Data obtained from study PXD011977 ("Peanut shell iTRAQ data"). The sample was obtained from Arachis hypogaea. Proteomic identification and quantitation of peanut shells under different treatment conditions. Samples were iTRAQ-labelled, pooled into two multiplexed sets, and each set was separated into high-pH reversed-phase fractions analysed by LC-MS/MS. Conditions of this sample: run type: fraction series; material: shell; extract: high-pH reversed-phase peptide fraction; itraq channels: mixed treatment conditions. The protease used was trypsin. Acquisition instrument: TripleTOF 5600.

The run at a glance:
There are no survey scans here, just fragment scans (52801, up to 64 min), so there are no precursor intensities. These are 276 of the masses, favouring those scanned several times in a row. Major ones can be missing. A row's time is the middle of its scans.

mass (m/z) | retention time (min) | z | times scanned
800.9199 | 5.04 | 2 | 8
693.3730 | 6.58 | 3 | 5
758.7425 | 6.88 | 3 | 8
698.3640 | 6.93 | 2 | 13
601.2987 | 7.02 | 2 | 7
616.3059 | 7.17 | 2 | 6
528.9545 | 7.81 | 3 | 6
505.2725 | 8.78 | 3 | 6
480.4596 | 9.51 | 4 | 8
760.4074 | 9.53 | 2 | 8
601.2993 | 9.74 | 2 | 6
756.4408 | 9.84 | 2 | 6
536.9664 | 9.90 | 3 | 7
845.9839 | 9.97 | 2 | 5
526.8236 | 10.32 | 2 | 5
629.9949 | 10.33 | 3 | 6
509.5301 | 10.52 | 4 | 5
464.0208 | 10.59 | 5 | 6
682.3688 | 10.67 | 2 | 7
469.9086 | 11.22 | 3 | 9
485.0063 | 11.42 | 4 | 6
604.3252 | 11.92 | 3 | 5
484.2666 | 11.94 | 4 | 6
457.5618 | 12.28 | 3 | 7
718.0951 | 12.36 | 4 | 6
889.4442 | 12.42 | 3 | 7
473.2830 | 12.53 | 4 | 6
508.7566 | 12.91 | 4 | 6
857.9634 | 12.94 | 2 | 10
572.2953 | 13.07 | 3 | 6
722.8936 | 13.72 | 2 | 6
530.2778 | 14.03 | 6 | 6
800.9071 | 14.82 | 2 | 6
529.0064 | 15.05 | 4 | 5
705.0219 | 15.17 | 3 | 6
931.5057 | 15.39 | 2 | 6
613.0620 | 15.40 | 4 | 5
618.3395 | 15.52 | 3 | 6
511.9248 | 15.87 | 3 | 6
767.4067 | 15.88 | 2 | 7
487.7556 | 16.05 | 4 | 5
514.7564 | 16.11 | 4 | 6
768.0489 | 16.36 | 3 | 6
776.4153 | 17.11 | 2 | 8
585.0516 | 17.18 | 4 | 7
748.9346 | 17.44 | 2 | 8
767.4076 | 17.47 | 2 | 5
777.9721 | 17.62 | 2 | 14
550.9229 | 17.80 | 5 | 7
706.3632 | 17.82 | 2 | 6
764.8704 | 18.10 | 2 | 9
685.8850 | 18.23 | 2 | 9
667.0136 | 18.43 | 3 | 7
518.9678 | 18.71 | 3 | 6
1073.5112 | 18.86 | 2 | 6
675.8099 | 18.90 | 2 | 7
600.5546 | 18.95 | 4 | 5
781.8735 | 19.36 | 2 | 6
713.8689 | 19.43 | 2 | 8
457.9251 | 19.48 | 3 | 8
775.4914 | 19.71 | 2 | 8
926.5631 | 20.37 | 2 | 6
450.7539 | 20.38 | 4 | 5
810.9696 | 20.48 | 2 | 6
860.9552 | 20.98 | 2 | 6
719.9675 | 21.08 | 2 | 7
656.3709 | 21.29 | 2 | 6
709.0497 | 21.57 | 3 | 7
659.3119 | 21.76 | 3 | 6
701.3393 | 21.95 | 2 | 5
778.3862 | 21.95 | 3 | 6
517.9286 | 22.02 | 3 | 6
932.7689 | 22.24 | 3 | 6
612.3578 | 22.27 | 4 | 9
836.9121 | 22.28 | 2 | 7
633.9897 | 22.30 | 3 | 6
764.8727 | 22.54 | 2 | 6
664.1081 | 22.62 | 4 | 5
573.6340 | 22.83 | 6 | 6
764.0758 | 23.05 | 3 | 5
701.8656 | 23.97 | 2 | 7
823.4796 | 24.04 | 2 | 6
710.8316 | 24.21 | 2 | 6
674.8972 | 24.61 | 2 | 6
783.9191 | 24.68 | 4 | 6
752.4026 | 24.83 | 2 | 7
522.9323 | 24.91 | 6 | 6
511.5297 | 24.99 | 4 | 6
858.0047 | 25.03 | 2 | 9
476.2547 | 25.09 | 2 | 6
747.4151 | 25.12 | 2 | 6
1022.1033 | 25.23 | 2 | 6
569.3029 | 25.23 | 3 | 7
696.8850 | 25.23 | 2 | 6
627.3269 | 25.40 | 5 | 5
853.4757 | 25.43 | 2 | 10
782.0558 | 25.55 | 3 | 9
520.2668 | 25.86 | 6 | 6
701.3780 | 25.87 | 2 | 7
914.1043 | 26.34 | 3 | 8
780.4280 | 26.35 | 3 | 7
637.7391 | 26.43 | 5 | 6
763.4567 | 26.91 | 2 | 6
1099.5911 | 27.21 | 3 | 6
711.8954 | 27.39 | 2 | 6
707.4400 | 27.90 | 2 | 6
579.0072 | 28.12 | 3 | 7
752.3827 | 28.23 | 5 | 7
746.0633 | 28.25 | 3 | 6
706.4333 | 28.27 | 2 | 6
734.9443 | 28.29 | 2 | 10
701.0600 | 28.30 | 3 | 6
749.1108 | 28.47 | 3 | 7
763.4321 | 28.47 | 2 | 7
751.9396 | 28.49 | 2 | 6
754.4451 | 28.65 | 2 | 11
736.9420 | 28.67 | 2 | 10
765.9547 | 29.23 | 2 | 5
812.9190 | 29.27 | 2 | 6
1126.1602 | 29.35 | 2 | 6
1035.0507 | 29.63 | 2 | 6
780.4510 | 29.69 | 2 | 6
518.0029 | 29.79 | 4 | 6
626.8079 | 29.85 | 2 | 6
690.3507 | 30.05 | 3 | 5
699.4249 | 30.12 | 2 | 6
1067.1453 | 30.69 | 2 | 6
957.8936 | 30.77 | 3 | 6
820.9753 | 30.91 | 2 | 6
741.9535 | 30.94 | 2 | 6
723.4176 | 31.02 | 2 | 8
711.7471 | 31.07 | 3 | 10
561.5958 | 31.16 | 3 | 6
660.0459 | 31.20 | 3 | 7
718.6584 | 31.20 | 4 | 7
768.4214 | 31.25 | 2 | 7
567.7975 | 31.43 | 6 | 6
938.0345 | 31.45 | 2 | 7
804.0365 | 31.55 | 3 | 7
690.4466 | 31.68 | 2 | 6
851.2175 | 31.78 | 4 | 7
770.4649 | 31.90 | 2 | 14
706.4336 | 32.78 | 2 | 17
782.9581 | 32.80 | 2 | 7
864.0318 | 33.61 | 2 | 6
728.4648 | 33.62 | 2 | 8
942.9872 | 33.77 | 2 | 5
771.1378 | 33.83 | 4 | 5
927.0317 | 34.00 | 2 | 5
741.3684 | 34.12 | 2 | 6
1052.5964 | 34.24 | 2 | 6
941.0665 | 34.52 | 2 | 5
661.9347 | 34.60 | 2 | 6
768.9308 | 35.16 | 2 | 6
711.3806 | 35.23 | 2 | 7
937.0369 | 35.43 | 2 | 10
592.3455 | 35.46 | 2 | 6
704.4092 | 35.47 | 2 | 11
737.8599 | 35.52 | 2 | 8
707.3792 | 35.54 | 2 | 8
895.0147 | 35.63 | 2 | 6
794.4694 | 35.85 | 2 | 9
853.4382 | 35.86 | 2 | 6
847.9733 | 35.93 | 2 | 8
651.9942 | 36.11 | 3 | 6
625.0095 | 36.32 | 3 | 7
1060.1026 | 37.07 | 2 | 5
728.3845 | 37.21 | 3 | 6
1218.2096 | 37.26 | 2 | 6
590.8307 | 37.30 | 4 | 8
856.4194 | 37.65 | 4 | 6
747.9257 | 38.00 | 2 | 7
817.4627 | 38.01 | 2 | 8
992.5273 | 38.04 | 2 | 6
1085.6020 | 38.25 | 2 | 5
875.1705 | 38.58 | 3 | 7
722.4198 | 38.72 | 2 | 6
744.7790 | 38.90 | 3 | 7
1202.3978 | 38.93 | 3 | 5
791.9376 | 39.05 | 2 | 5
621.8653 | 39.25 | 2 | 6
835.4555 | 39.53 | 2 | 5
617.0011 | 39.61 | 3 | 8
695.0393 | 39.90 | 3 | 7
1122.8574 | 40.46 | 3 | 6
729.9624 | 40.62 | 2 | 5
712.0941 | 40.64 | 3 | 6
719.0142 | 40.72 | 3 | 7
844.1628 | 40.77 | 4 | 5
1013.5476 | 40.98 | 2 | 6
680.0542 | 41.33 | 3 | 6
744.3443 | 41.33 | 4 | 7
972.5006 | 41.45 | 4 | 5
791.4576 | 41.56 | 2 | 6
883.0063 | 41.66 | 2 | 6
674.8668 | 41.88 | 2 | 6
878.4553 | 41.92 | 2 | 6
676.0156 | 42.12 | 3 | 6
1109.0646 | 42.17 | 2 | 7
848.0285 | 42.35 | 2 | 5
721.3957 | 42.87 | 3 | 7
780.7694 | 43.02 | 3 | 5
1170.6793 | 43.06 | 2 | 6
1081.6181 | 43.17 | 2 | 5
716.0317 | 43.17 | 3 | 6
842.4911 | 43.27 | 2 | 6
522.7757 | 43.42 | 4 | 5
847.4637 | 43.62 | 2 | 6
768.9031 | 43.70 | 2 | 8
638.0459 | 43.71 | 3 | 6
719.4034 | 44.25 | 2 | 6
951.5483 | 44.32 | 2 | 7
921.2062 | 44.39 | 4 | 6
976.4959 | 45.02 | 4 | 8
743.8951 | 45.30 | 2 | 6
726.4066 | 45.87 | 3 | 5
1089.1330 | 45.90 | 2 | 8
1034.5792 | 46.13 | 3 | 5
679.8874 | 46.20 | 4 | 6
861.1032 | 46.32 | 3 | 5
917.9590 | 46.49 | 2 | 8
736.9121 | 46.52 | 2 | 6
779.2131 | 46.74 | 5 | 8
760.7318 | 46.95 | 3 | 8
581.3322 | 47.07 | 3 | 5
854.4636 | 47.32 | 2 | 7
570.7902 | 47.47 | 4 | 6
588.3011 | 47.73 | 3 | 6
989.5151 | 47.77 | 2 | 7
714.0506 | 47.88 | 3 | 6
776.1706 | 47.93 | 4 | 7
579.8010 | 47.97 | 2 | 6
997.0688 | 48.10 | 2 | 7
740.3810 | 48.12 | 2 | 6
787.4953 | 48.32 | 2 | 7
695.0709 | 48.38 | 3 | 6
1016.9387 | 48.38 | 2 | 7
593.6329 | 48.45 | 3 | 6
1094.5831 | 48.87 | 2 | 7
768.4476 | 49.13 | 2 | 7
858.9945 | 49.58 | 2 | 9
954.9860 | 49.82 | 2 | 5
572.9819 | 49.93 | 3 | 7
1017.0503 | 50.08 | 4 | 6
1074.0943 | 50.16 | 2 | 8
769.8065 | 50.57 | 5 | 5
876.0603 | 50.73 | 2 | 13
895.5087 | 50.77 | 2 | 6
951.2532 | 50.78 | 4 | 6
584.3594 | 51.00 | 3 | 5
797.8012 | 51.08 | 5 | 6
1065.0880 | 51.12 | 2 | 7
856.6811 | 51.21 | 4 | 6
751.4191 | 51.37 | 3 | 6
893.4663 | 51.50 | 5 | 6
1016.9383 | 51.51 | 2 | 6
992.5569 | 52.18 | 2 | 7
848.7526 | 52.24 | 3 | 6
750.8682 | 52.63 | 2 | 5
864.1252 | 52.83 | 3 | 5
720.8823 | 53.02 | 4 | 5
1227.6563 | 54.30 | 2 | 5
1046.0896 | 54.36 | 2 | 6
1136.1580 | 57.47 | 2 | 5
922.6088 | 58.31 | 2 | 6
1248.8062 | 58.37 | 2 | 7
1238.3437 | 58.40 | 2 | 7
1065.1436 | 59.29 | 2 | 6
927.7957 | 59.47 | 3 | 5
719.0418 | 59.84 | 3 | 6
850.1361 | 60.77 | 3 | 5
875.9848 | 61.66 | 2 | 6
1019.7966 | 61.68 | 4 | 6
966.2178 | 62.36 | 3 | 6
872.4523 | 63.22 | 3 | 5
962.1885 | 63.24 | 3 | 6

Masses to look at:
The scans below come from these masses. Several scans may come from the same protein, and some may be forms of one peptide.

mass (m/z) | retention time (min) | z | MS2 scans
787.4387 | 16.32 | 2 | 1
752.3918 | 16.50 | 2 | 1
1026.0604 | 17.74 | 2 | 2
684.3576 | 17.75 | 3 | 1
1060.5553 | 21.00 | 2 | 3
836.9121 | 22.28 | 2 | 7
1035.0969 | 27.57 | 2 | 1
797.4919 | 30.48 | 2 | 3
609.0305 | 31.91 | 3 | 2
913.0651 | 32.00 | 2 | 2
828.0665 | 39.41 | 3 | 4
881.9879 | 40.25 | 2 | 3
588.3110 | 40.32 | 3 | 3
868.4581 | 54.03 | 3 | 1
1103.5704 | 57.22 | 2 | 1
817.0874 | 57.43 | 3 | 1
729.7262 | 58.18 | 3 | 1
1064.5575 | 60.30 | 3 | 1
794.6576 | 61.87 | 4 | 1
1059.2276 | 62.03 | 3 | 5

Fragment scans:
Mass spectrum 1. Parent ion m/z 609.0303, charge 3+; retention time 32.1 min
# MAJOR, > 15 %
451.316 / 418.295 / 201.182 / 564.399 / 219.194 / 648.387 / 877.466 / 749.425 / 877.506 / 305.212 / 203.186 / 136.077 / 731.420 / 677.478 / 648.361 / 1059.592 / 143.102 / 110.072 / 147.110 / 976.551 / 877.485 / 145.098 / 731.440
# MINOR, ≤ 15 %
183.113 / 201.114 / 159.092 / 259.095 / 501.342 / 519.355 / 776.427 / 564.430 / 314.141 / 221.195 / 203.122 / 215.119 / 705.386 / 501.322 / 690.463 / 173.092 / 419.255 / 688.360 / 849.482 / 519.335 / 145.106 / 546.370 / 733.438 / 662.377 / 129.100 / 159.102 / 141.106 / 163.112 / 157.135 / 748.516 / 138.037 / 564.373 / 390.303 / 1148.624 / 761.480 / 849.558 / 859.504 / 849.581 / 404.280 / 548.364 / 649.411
Leading candidate: [iTRAQ8plex]-LTETQVTALLK[iTRAQ8plex]
Confidence: 99%
Source protein: Protein argonaute (Ahy_B03g068595, A0A445AA76)
Identified fragments: {"y1": 451.316, "y2": 564.399, "y3": 677.478, "y4": 748.516, "y5": 849.581, "b1": 418.295, "b2": 519.335, "b3": 648.387, "b4": 749.425, "b5": 877.485, "b6": 976.551, "b8": 1148.624, "b2-18": 501.342, "b4-18": 731.420, "b7-18": 1059.592, "a1": 390.303, "cleaved tag": 305.212}

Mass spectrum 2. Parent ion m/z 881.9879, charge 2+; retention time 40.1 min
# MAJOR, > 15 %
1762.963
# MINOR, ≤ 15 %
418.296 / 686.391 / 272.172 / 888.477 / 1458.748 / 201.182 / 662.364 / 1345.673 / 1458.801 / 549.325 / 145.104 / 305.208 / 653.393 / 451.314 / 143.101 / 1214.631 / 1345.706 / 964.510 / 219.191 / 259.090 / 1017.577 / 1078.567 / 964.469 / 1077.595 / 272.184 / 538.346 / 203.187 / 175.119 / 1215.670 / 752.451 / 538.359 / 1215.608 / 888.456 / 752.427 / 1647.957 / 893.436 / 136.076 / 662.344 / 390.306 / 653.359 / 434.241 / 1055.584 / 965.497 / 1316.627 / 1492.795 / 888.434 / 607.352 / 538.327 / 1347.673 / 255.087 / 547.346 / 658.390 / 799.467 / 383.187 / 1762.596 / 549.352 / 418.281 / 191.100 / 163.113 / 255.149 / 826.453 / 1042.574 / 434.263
Leading candidate: [iTRAQ8plex]-LMHIAFITMEPR
Confidence: 99%
Source protein: Cupin type-1 domain-containing protein (Ahy_A03g016839, A0A445E4H2)
Identified fragments: {"y1": 175.119, "y2": 272.172, "y9": 1077.595, "y10": 1214.631, "y11": 1345.673, "b1": 418.296, "b3": 686.391, "b4": 799.467, "b6": 1017.577, "y2-17": 255.149, "b8-18^2": 607.352, "a1": 390.306, "a3": 658.390, "parent": 1762.963}

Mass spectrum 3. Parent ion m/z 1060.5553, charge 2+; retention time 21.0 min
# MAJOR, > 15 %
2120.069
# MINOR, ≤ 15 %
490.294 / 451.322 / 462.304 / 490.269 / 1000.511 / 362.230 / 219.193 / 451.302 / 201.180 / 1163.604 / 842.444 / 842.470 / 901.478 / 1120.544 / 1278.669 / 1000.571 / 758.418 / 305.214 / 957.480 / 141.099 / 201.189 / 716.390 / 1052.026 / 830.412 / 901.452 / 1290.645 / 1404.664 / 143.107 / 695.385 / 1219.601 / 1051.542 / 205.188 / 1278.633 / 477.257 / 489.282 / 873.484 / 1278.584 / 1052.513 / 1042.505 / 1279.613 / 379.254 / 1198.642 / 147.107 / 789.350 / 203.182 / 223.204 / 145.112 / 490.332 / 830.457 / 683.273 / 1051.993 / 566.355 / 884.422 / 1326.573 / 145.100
Leading candidate: [iTRAQ8plex]-GQPENAVYDFEDK[iTRAQ8plex]
Confidence: 99%
Source protein: Serine hydroxymethyltransferase (Ahy_B03g061764, A0A444ZRW6)
Identified fragments: {"y1": 451.322, "y2": 566.355, "y3": 695.385, "y4": 842.444, "y5": 957.480, "y6": 1120.544, "y7": 1219.601, "y8": 1290.645, "b1": 362.230, "b2": 490.294, "b4": 716.390, "b6": 901.478, "b8": 1163.604, "b9": 1278.633, "a2": 462.304, "parent-18^2": 1051.542, "parent-17^2": 1052.026, "parent": 2120.069, "cleaved tag": 305.214}

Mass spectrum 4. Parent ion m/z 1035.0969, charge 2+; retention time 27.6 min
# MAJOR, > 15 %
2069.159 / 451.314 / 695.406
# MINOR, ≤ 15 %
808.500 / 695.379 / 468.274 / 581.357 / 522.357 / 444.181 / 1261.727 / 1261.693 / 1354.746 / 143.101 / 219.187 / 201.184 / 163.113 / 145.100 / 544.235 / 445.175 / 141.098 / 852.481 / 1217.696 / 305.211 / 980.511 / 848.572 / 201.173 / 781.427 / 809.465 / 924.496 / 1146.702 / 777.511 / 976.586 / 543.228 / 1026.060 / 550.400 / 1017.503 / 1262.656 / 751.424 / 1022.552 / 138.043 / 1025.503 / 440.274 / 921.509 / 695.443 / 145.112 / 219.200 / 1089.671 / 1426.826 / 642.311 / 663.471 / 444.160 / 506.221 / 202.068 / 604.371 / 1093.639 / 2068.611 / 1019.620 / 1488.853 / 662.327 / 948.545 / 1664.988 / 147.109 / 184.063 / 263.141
Leading candidate: [iTRAQ8plex]-YLNLPAIQAGSDAK[iTRAQ8plex]
Confidence: 99%
Source protein: Protein argonaute (Ahy_B03g068595, A0A445AA76)
Identified fragments: {"y1": 451.314, "y2": 522.357, "y5": 781.427, "y6": 852.481, "y10": 1261.693, "y12": 1488.853, "b1": 468.274, "b2": 581.357, "b3": 695.406, "b4": 808.500, "b6": 976.586, "b7": 1089.671, "b8": 1217.696, "a1": 440.274}

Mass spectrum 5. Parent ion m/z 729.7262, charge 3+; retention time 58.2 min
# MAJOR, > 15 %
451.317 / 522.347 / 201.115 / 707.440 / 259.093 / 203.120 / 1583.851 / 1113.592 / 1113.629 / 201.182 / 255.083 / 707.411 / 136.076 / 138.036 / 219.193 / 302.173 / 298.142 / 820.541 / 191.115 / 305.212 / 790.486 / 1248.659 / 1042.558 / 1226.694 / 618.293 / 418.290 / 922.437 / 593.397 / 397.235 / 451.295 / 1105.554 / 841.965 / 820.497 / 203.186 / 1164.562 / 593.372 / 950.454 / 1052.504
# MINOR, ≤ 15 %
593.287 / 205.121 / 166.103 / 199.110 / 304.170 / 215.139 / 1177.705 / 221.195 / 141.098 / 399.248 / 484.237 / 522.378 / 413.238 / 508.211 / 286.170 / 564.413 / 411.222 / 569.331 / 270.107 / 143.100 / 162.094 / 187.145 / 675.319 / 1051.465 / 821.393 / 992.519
Leading candidate: unassigned

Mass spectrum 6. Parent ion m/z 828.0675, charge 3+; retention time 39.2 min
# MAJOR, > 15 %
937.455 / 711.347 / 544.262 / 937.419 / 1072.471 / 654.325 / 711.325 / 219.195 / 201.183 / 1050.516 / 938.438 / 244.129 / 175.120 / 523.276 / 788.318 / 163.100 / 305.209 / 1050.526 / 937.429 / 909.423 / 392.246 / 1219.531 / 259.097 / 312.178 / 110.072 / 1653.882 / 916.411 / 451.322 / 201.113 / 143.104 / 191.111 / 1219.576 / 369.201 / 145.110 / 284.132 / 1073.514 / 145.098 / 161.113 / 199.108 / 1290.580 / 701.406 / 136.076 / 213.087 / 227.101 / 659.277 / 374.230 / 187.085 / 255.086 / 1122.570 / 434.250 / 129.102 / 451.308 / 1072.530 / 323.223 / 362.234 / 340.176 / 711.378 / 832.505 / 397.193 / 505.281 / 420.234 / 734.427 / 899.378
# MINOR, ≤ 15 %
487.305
Leading candidate: [iTRAQ8plex]-SMMGPELAAAFGVQEDTMHR
Confidence: 99%
Source protein: Cupin type-1 domain-containing protein (Ahy_A03g016839, A0A445E4H2)
Identified fragments: {"y1": 175.120, "y2": 312.178, "y4": 544.262, "y7": 916.411, "y9": 1072.471, "y10": 1219.531, "y11": 1290.580, "b1": 392.246, "b2": 523.276, "b3": 654.325, "b4": 711.347, "b6": 937.455, "b7": 1050.526, "y7-17": 899.378, "b2-18": 505.281, "H immonium": 110.072}

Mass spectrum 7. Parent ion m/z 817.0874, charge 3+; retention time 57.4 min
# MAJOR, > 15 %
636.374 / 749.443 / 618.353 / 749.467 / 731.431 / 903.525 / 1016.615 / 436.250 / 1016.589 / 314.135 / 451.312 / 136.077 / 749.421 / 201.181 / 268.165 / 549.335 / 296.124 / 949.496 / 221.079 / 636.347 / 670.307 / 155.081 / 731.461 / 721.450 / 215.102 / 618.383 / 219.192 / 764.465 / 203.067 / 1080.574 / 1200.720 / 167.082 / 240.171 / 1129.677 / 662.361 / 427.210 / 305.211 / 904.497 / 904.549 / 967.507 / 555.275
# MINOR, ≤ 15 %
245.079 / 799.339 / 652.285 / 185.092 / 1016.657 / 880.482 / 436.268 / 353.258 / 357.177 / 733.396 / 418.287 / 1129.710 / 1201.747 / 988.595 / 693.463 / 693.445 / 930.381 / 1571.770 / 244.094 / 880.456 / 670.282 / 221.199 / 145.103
Leading candidate: [iTRAQ8plex]-MLSIPGLIAPSELQDEMVDS
Confidence: 90%
Source protein: methionine--tRNA ligase (Ahy_A03g016141, A0A445E2D4)
Identified fragments: {"y2": 221.079, "b1": 436.250, "b2": 549.335, "b3": 636.374, "b4": 749.443, "b6": 903.525, "b7": 1016.615, "b8": 1129.710, "b9": 1200.720, "y2-18": 203.067, "b3-18": 618.353, "b4-18": 731.431, "internal IPG": 268.165, "internal PSE-18": 296.124, "internal PSE": 314.135, "internal LQD": 357.177, "internal PSELQ": 555.275, "internal PSELQD": 670.307, "cleaved tag": 305.211}

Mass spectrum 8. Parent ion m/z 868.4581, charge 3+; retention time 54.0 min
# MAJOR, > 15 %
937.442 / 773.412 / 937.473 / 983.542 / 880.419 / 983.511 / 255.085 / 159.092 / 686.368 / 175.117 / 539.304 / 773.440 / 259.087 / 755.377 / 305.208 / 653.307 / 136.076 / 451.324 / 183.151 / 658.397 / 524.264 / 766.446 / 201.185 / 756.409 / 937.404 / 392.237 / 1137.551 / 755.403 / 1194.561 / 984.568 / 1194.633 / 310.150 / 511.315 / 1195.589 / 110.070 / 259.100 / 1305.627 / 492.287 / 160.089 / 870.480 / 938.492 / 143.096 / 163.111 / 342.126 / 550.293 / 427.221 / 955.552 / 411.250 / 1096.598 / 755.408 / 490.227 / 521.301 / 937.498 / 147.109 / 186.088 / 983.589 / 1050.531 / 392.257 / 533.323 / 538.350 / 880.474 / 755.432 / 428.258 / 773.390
Leading candidate: [iTRAQ8plex]-SFFSPLLGQQGSLGGGIEYWR
Confidence: 99%
Source protein: a variant or close relative of Protein argonaute (Ahy_B03g068595, A0A445AA76)
Identified fragments: {"y1": 175.117, "y3": 524.264, "y4": 653.307, "y7": 880.419, "y8": 937.442, "y9": 1050.531, "y10": 1137.551, "y11": 1194.561, "b1": 392.237, "b2": 539.304, "b3": 686.368, "b4": 773.412, "b5": 870.480, "b6": 983.542, "y12-17": 1305.627, "b2-18": 521.301, "b4-18": 755.403, "a2": 511.315, "a3": 658.397, "Y immonium": 136.076, "W immonium": 159.092, "cleaved tag": 305.208}

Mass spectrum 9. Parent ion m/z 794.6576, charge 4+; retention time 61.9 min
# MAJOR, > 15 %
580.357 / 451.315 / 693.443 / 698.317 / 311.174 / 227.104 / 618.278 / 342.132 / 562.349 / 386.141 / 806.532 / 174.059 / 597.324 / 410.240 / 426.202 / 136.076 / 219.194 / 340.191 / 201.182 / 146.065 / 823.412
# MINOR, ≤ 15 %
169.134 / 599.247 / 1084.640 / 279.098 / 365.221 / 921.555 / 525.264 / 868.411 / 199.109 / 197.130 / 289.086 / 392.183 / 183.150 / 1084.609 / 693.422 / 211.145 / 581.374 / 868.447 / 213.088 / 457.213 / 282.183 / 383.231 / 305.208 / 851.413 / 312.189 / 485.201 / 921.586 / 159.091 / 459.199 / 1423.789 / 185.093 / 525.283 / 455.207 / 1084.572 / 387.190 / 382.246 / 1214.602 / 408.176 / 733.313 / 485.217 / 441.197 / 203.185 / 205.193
Leading candidate: [Acetyl]-MDPVNVWGNTPLATVDPEIYDLIEK[iTRAQ8plex]
Confidence: 99%
Source protein: Serine hydroxymethyltransferase (Ahy_B03g061764, A0A444ZRW6)
Identified fragments: {"y1": 451.315, "y2": 580.357, "y3": 693.443, "y4": 806.532, "y5": 921.555, "y6": 1084.609, "y9": 1423.789, "b1": 174.059, "b2": 289.086, "b3": 386.141, "b4": 485.201, "b5": 599.247, "b6": 698.317, "y2-18": 562.349, "a1": 146.065, "a4": 457.213, "internal PL-28": 183.150, "internal DP-28": 185.093, "internal TP": 199.109, "internal PL": 211.145, "internal DP": 213.088, "internal PE": 227.104, "internal YD": 279.098, "internal TPL": 312.189, "internal IYD": 392.183, "internal PVNV": 410.240, "internal VDPE": 441.197, "internal WGNT": 459.199, "internal PLATVD": 597.324, "internal PEIYD": 618.278, "Y immonium": 136.076, "W immonium": 159.091}

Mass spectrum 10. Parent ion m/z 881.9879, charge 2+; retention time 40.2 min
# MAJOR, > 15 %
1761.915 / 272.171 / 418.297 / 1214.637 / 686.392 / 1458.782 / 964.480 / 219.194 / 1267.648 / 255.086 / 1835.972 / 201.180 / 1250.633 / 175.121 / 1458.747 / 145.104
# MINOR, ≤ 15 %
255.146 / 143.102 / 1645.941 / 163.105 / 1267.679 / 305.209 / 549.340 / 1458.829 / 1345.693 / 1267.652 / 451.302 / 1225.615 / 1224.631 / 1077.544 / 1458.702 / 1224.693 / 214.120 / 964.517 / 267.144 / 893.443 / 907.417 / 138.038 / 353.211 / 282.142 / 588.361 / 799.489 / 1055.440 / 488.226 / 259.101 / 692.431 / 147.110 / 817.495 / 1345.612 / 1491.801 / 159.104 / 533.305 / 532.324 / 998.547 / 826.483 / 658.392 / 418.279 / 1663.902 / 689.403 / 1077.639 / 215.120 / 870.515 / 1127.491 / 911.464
The same precursor as scan 2 and at about the same time. Recurring here: that scan's b1, b3, y1, y2, y10 and y11.
Leading candidate: [iTRAQ8plex]-LMHIAFITMEPR
Confidence: 99%
Source protein: Cupin type-1 domain-containing protein (Ahy_A03g016839, A0A445E4H2)
Identified fragments: {"y1": 175.121, "y2": 272.171, "y7": 893.443, "y8": 964.480, "y10": 1214.637, "y11": 1345.693, "b1": 418.297, "b2": 549.340, "b3": 686.392, "b4": 799.489, "b5": 870.515, "b10": 1491.801, "y2-17": 255.146, "a3": 658.392}

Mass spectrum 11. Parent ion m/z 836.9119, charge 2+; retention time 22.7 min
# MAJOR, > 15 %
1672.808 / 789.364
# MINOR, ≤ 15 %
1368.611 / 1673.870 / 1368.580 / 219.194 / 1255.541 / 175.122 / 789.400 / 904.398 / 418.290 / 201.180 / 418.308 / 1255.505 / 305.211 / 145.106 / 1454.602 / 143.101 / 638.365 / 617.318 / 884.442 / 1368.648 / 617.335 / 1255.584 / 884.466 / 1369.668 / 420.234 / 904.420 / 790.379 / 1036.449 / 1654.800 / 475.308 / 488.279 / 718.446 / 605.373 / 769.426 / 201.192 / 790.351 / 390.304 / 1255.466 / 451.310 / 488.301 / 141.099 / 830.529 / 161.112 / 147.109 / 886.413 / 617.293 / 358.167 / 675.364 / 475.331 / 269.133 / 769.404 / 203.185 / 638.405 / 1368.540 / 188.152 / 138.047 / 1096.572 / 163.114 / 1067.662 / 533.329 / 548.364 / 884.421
Leading candidate: [iTRAQ8plex]-LGYMN[Deamidated]GDELAER
Confidence: 99%
Source protein: Cupin type-1 domain-containing protein (Ahy_A03g016839, A0A445E4H2)
Identified fragments: {"y1": 175.122, "y4": 488.279, "y5": 617.318, "y7": 789.364, "y8": 904.398, "y11": 1255.541, "b1": 418.290, "b2": 475.308, "b4": 769.426, "b5": 884.442, "b10": 1369.668, "y3-17": 358.167, "a1": 390.304, "parent": 1672.808, "cleaved tag": 305.211}

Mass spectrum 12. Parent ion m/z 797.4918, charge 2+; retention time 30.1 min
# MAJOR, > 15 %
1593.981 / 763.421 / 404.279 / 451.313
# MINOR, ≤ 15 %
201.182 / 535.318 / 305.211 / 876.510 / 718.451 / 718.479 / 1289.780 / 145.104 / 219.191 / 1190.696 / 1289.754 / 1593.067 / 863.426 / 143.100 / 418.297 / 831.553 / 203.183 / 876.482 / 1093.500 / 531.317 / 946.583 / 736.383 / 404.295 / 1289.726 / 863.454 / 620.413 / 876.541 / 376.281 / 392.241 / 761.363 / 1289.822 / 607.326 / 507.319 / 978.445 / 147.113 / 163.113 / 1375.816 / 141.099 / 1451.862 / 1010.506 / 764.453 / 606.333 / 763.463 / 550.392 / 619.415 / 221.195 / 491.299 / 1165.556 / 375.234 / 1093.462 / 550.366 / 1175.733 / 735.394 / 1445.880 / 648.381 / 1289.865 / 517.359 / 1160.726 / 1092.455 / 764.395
Leading candidate: [iTRAQ8plex]-VMLDLPAVK[iTRAQ8plex]
Confidence: 99%
Source protein: Protein argonaute (Ahy_B03g068595, A0A445AA76)
Identified fragments: {"y1": 451.313, "y2": 550.392, "y4": 718.479, "y5": 831.553, "y6": 946.583, "y8": 1190.696, "b1": 404.279, "b2": 535.318, "b4": 763.421, "b5": 876.510, "a1": 376.281, "a2": 507.319, "a3": 620.413, "parent": 1593.981, "cleaved tag": 305.211}

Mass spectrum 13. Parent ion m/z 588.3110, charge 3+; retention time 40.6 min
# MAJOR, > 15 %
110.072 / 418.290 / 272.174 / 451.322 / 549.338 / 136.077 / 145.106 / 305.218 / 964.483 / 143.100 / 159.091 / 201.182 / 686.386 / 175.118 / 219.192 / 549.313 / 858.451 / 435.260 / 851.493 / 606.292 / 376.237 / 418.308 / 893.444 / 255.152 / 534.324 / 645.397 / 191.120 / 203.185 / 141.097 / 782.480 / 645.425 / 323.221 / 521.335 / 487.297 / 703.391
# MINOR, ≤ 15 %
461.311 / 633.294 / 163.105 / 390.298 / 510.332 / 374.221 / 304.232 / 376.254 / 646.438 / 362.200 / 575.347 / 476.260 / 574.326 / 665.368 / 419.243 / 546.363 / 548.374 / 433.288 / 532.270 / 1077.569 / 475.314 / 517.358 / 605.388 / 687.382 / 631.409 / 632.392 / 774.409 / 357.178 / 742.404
The same neutral mass as scan 2, in a different charge state. The peaks in common include scan 2's b1, b3, y1 and y2.
Leading candidate: [iTRAQ8plex]-LMHIAFITMEPR
Confidence: 99%
Source protein: Cupin type-1 domain-containing protein (Ahy_A03g016839, A0A445E4H2)
Identified fragments: {"y1": 175.118, "y2": 272.174, "y5": 633.294, "y7": 893.444, "y8": 964.483, "y9": 1077.569, "b1": 418.290, "b2": 549.338, "b3": 686.386, "a1": 390.298, "a2": 521.335, "H immonium": 110.072}

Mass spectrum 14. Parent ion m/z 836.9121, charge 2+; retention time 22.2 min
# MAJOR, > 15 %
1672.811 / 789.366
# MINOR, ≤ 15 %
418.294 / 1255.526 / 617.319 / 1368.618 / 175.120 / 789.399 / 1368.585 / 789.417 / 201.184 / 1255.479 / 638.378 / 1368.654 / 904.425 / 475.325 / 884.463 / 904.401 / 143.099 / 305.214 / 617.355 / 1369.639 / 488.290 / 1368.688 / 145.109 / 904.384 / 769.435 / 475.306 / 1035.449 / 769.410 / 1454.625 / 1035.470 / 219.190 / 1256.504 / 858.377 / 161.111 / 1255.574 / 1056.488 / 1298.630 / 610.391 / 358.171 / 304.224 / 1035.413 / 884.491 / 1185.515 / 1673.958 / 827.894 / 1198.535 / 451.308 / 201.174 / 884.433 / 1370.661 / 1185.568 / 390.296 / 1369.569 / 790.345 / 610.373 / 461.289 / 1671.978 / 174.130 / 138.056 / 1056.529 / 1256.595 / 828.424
Same precursor as scan 11. The peaks in common include that scan's b4, b10, y1, y4, y5, y7, y8 and y11.
Leading candidate: [iTRAQ8plex]-LGYMN[Deamidated]GDELAER
Confidence: 99%
Source protein: Cupin type-1 domain-containing protein (Ahy_A03g016839, A0A445E4H2)
Identified fragments: {"y1": 175.120, "y4": 488.290, "y5": 617.319, "y7": 789.366, "y8": 904.401, "y9": 1035.449, "y11": 1255.526, "b1": 418.294, "b2": 475.325, "b3": 638.378, "b4": 769.410, "b5": 884.463, "b7": 1056.488, "b9": 1298.630, "b10": 1369.639, "y3-17": 358.171, "a1": 390.296, "a3": 610.391, "parent-18^2": 827.894, "parent": 1672.811, "cleaved tag": 305.214}

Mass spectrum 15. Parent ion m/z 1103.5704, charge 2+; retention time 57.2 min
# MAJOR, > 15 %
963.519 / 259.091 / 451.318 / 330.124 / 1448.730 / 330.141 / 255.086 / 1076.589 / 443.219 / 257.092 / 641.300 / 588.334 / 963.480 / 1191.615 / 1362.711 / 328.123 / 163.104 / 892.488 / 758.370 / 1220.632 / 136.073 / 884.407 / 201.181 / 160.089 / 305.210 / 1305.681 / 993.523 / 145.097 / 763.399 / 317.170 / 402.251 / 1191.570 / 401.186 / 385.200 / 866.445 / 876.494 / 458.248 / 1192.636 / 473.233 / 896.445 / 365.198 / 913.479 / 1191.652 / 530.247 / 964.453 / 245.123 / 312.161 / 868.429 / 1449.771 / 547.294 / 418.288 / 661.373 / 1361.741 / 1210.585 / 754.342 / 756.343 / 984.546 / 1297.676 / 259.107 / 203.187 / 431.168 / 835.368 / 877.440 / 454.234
Leading candidate: not identified

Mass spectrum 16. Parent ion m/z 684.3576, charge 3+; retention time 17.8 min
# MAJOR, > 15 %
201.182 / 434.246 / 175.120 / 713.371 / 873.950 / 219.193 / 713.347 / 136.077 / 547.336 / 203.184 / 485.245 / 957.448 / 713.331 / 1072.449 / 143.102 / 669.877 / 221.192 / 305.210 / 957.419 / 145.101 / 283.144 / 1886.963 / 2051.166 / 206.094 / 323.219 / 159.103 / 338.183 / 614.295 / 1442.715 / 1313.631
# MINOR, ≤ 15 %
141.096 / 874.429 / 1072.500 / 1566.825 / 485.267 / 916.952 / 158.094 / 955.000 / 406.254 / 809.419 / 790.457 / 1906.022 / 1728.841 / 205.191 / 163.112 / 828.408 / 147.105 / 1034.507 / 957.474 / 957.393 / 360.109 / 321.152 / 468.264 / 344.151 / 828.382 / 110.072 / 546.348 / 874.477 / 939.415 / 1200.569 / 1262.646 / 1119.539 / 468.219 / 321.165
Leading candidate: [iTRAQ8plex]-ELK[iTRAQ8plex]DEDVEFYR
Confidence: 99%
Source protein: methionine--tRNA ligase (Ahy_A03g016141, A0A445E2D4)
Identified fragments: {"y1": 175.120, "y2": 338.183, "y3": 485.245, "y4": 614.295, "y5": 713.371, "y6": 828.382, "y7": 957.419, "y8": 1072.449, "y10^2": 809.419, "b1": 434.246, "b2": 547.336, "b6^2": 669.877, "b8": 1566.825, "y1-17": 158.094, "y2-17": 321.152, "y3-17": 468.219, "y7-18": 939.415, "a1": 406.254, "internal LK[iTRAQ8plex]DE": 790.457, "Y immonium": 136.077, "cleaved tag": 305.210}

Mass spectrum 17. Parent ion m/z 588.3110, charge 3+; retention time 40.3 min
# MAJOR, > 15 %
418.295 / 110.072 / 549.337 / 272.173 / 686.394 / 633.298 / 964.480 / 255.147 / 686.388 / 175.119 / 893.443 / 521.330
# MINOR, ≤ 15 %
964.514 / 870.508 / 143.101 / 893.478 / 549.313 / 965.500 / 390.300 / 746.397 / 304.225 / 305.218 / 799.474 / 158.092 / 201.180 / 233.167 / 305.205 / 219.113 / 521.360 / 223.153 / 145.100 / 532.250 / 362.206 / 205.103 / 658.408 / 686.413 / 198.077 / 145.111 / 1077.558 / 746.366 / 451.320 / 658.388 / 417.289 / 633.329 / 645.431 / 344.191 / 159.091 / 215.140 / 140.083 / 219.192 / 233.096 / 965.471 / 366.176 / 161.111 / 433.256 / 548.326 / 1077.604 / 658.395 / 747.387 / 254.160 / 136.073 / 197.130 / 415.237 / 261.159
The same precursor as scan 13 and at about the same time. Recurring here: scan 13's b2, b3, y1, y2, y5, y7, y8 and y9.
Leading candidate: [iTRAQ8plex]-LMHIAFITMEPR
Confidence: 99%
Source protein: Cupin type-1 domain-containing protein (Ahy_A03g016839, A0A445E4H2)
Identified fragments: {"y1": 175.119, "y2": 272.173, "y4": 532.250, "y5": 633.298, "y6": 746.397, "y7": 893.443, "y8": 964.480, "y9": 1077.558, "b1": 418.295, "b2": 549.337, "b3": 686.394, "b4": 799.474, "b5": 870.508, "y1-17": 158.092, "y2-18": 254.160, "y2-17": 255.147, "a1": 390.300, "a2": 521.330, "a3": 658.395, "internal AF": 219.113, "internal TM": 233.096, "internal FI": 261.159, "internal FIT": 362.206, "H immonium": 110.072}

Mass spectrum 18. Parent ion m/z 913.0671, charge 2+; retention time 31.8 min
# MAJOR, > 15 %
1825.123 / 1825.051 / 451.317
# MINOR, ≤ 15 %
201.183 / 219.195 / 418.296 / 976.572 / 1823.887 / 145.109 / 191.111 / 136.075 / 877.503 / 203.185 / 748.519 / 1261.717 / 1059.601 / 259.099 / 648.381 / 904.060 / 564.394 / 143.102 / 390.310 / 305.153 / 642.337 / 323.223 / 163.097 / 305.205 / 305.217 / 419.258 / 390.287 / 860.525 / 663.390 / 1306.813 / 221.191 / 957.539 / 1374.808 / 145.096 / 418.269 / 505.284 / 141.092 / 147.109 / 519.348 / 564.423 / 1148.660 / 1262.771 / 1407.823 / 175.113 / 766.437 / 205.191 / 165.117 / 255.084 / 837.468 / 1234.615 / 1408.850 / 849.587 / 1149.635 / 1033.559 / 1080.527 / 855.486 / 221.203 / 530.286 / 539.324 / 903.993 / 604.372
The same neutral mass as scan 1, in a different charge state and at about the same time. Recurring here: that scan's b2, b3, b5, b6, y1, y2, y4 and y5.
Leading candidate: [iTRAQ8plex]-LTETQVTALLK[iTRAQ8plex]
Confidence: 99%
Source protein: Protein argonaute (Ahy_B03g068595, A0A445AA76)
Identified fragments: {"y1": 451.317, "y2": 564.394, "y4": 748.519, "y5": 849.587, "y9": 1306.813, "y10": 1407.823, "b1": 418.296, "b2": 519.348, "b3": 648.381, "b5": 877.503, "b6": 976.572, "b8": 1148.660, "b9": 1261.717, "b10": 1374.808, "b7-18": 1059.601, "parent-18^2": 904.060, "parent": 1825.123}

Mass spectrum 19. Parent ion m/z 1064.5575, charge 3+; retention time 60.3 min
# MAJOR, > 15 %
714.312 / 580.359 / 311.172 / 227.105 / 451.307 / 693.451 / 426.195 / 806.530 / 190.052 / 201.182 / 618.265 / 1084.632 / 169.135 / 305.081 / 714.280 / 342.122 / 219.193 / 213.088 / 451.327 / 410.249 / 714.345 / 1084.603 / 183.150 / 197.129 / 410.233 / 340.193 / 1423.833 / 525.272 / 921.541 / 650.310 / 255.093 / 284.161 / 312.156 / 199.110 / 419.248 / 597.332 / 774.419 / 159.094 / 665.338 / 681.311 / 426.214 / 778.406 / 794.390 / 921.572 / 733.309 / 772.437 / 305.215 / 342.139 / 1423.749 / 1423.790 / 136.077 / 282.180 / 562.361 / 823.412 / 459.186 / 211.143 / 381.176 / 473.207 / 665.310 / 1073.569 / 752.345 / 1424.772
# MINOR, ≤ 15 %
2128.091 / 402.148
Relative to scan 9, this peptide measures about 16.05 Da heavier. The peaks in common include scan 9's y1, y2, y3, y4, y5, y6 and y9.
Leading candidate: [Acetyl]-M[Oxidation]DPVNVWGNTPLATVDPEIYDLIEK[iTRAQ8plex]
Confidence: 90%
Source protein: Serine hydroxymethyltransferase (Ahy_B03g061764, A0A444ZRW6)
Identified fragments: {"y1": 451.327, "y2": 580.359, "y3": 693.451, "y4": 806.530, "y5": 921.541, "y6": 1084.632, "y9": 1423.790, "b1": 190.052, "b2": 305.081, "b6": 714.312, "y2-18": 562.361, "internal PLA": 282.180, "internal PVN": 311.172, "internal DPV": 312.156, "internal DPVN": 426.195, "Y immonium": 136.077, "W immonium": 159.094, "cleaved tag": 305.215}

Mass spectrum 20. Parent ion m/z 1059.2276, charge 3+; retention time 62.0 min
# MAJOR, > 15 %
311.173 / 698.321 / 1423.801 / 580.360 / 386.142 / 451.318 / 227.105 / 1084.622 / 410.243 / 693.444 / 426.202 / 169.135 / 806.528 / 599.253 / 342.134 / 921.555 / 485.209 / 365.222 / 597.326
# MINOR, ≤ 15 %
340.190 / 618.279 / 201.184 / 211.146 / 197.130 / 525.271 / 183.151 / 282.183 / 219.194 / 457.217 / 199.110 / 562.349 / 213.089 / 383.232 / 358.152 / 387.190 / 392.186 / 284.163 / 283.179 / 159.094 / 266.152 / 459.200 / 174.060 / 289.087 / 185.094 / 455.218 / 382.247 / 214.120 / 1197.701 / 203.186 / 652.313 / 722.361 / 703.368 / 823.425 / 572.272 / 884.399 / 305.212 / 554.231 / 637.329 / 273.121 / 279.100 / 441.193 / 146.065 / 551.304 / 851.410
The same neutral mass as scan 9, at another charge and at about the same time. The peaks in common include that scan's b6, y1, y2, y3, y4, y5, y6 and y9.
Leading candidate: [Acetyl]-MDPVNVWGNTPLATVDPEIYDLIEK[iTRAQ8plex]
Confidence: 99%
Source protein: Serine hydroxymethyltransferase (Ahy_B03g061764, A0A444ZRW6)
Identified fragments: {"y1": 451.318, "y2": 580.360, "y3": 693.444, "y4": 806.528, "y5": 921.555, "y6": 1084.622, "y7": 1197.701, "y9": 1423.801, "b1": 174.060, "b2": 289.087, "b3": 386.142, "b4": 485.209, "b5": 599.253, "b6": 698.321, "b7": 884.399, "y2-18": 562.349, "a1": 146.065, "internal PV-28": 169.135, "internal PL-28": 183.151, "internal DP-28": 185.094, "internal PV": 197.130, "internal TP": 199.110, "internal PL": 211.146, "internal DP": 213.089, "internal VN": 214.120, "internal PE": 227.105, "internal GNT": 273.121, "internal YD": 279.100, "internal PLA": 282.183, "internal PVN": 311.173, "internal PEI": 340.190, "internal WGN": 358.152, "internal TPLA": 383.232, "internal ATVD": 387.190, "internal PVNV": 410.243, "internal DPVN": 426.202, "internal DPEI": 455.218, "internal WGNT": 459.200, "internal PLATVD": 597.326, "internal PEIYD": 618.279, "W immonium": 159.094, "cleaved tag": 305.212}

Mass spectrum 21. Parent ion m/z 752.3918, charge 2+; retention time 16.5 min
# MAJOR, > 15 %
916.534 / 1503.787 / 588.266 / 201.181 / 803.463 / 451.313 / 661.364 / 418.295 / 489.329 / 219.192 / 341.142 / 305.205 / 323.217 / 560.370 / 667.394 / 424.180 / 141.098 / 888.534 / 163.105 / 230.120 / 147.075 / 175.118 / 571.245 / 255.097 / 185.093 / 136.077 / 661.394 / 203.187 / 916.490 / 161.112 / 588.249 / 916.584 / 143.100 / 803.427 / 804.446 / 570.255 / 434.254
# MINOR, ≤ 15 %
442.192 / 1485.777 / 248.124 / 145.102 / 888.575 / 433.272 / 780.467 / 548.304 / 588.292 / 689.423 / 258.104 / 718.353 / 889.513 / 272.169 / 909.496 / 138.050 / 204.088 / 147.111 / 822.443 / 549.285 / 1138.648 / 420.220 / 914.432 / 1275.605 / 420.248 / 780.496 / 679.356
Leading candidate: [iTRAQ8plex]-LAAEGGIPDQTQ
Confidence: 99%
Source protein: AAA+ ATPase domain-containing protein (Ahy_Scaffold1g106756, A0A444WRY6)
Identified fragments: {"y1": 147.075, "y2": 248.124, "y5": 588.266, "b1": 418.295, "b2": 489.329, "b3": 560.370, "b4": 689.423, "b6": 803.463, "b7": 916.534, "y5-18": 570.255, "y5-17": 571.245, "parent": 1503.787, "internal PDQ": 341.142, "internal PDQT": 442.192}

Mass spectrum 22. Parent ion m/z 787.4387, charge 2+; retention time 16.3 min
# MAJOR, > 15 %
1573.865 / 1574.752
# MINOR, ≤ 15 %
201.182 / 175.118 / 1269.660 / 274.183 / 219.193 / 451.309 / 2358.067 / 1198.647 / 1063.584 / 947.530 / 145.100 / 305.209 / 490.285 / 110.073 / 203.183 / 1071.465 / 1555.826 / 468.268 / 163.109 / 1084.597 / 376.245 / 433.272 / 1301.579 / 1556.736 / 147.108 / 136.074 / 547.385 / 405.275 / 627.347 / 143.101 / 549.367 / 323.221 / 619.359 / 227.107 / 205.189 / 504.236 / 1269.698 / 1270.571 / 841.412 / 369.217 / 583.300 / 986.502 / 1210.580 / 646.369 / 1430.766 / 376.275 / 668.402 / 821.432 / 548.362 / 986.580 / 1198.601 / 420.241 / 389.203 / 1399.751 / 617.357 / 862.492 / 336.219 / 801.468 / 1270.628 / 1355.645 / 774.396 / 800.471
Leading candidate: [iTRAQ8plex]-ANHFLVQVADR
Confidence: 99%
Source protein: Protein argonaute (Ahy_B03g068595, A0A445AA76)
Identified fragments: {"y1": 175.118, "y7": 800.471, "y8": 947.530, "y9": 1084.597, "y10": 1198.647, "b1": 376.245, "b2": 490.285, "b3": 627.347, "b6": 986.580, "b10": 1399.751, "parent": 1573.865, "H immonium": 110.073, "cleaved tag": 305.209, "y7 iso1": 801.468}

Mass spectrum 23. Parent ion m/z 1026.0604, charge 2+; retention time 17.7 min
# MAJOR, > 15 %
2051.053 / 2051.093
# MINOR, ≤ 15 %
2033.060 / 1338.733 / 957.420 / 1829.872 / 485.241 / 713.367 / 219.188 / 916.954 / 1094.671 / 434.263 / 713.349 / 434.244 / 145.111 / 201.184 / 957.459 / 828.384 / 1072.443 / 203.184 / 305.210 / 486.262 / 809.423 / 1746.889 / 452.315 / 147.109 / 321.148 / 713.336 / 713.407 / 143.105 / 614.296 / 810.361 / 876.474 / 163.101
Same neutral mass as scan 16, in a different charge state and at about the same time. Shared peaks include that scan's y4, y5, y6, y7, y8 and y10^2.
Leading candidate: [iTRAQ8plex]-ELK[iTRAQ8plex]DEDVEFYR
Confidence: 90%
Source protein: methionine--tRNA ligase (Ahy_A03g016141, A0A445E2D4)
Identified fragments: {"y4": 614.296, "y5": 713.367, "y6": 828.384, "y7": 957.420, "y8": 1072.443, "y10^2": 809.423, "b1": 434.263, "b4": 1094.671, "b6": 1338.733, "parent": 2051.093, "cleaved tag": 305.210}

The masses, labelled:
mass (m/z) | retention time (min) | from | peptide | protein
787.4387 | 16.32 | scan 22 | [iTRAQ8plex]-ANHFLVQVADR | Protein argonaute (A0A445AA76)
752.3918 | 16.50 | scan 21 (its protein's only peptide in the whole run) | [iTRAQ8plex]-LAAEGGIPDQTQ | AAA+ ATPase domain-containing protein (A0A444WRY6) (rests on one peptide)
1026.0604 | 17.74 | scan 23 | [iTRAQ8plex]-ELK[iTRAQ8plex]DEDVEFYR | methionine--tRNA ligase (A0A445E2D4)
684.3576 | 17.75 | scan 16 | [iTRAQ8plex]-ELK[iTRAQ8plex]DEDVEFYR | methionine--tRNA ligase (A0A445E2D4)
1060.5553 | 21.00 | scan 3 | [iTRAQ8plex]-GQPENAVYDFEDK[iTRAQ8plex] | Serine hydroxymethyltransferase (A0A444ZRW6)
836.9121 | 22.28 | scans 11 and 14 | [iTRAQ8plex]-LGYMN[Deamidated]GDELAER | Cupin type-1 domain-containing protein (A0A445E4H2)
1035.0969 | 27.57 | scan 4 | [iTRAQ8plex]-YLNLPAIQAGSDAK[iTRAQ8plex] | Protein argonaute (A0A445AA76)
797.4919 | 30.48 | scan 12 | [iTRAQ8plex]-VMLDLPAVK[iTRAQ8plex] | Protein argonaute (A0A445AA76)
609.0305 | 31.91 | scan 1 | [iTRAQ8plex]-LTETQVTALLK[iTRAQ8plex] | Protein argonaute (A0A445AA76)
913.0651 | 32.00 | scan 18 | [iTRAQ8plex]-LTETQVTALLK[iTRAQ8plex] | Protein argonaute (A0A445AA76)
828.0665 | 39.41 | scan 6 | [iTRAQ8plex]-SMMGPELAAAFGVQEDTMHR | Cupin type-1 domain-containing protein (A0A445E4H2)
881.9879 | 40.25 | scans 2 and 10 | [iTRAQ8plex]-LMHIAFITMEPR | Cupin type-1 domain-containing protein (A0A445E4H2)
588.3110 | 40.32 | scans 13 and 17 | [iTRAQ8plex]-LMHIAFITMEPR | Cupin type-1 domain-containing protein (A0A445E4H2)
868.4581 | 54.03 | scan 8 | [iTRAQ8plex]-SFFSPLLGQQGSLGGGIEYWR | a variant or close relative of Protein argonaute (A0A445AA76)
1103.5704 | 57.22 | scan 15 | unknown | -
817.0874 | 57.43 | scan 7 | [iTRAQ8plex]-MLSIPGLIAPSELQDEMVDS | methionine--tRNA ligase (A0A445E2D4)
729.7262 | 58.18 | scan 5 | unknown | -
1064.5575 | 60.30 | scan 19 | [Acetyl]-M[Oxidation]DPVNVWGNTPLATVDPEIYDLIEK[iTRAQ8plex] | Serine hydroxymethyltransferase (A0A444ZRW6)
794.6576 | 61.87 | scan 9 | [Acetyl]-MDPVNVWGNTPLATVDPEIYDLIEK[iTRAQ8plex] | Serine hydroxymethyltransferase (A0A444ZRW6)
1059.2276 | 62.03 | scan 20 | [Acetyl]-MDPVNVWGNTPLATVDPEIYDLIEK[iTRAQ8plex] | Serine hydroxymethyltransferase (A0A444ZRW6)

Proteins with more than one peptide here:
- Scans 1, 4, 8, 12, 18 and 22: 5 peptides of Protein argonaute (Ahy_B03g068595, A0A445AA76) or of its close relatives.
- Scans 2, 6, 10, 11, 13, 14 and 17: 3 peptides of Cupin type-1 domain-containing protein (Ahy_A03g016839, A0A445E4H2). These scans cover residues 90-101, 124-135 and 441-460 of its 601 residues.
- Scans 3, 9, 19 and 20: 2 peptides of Serine hydroxymethyltransferase (Ahy_B03g061764, A0A444ZRW6). These scans cover residues 1-25 and 266-278 of its 474 residues.
- Scans 7, 16 and 23: 2 peptides of methionine--tRNA ligase (Ahy_A03g016141, A0A445E2D4). These scans cover residues 633-643 and 1990-2009 of its 2009 residues.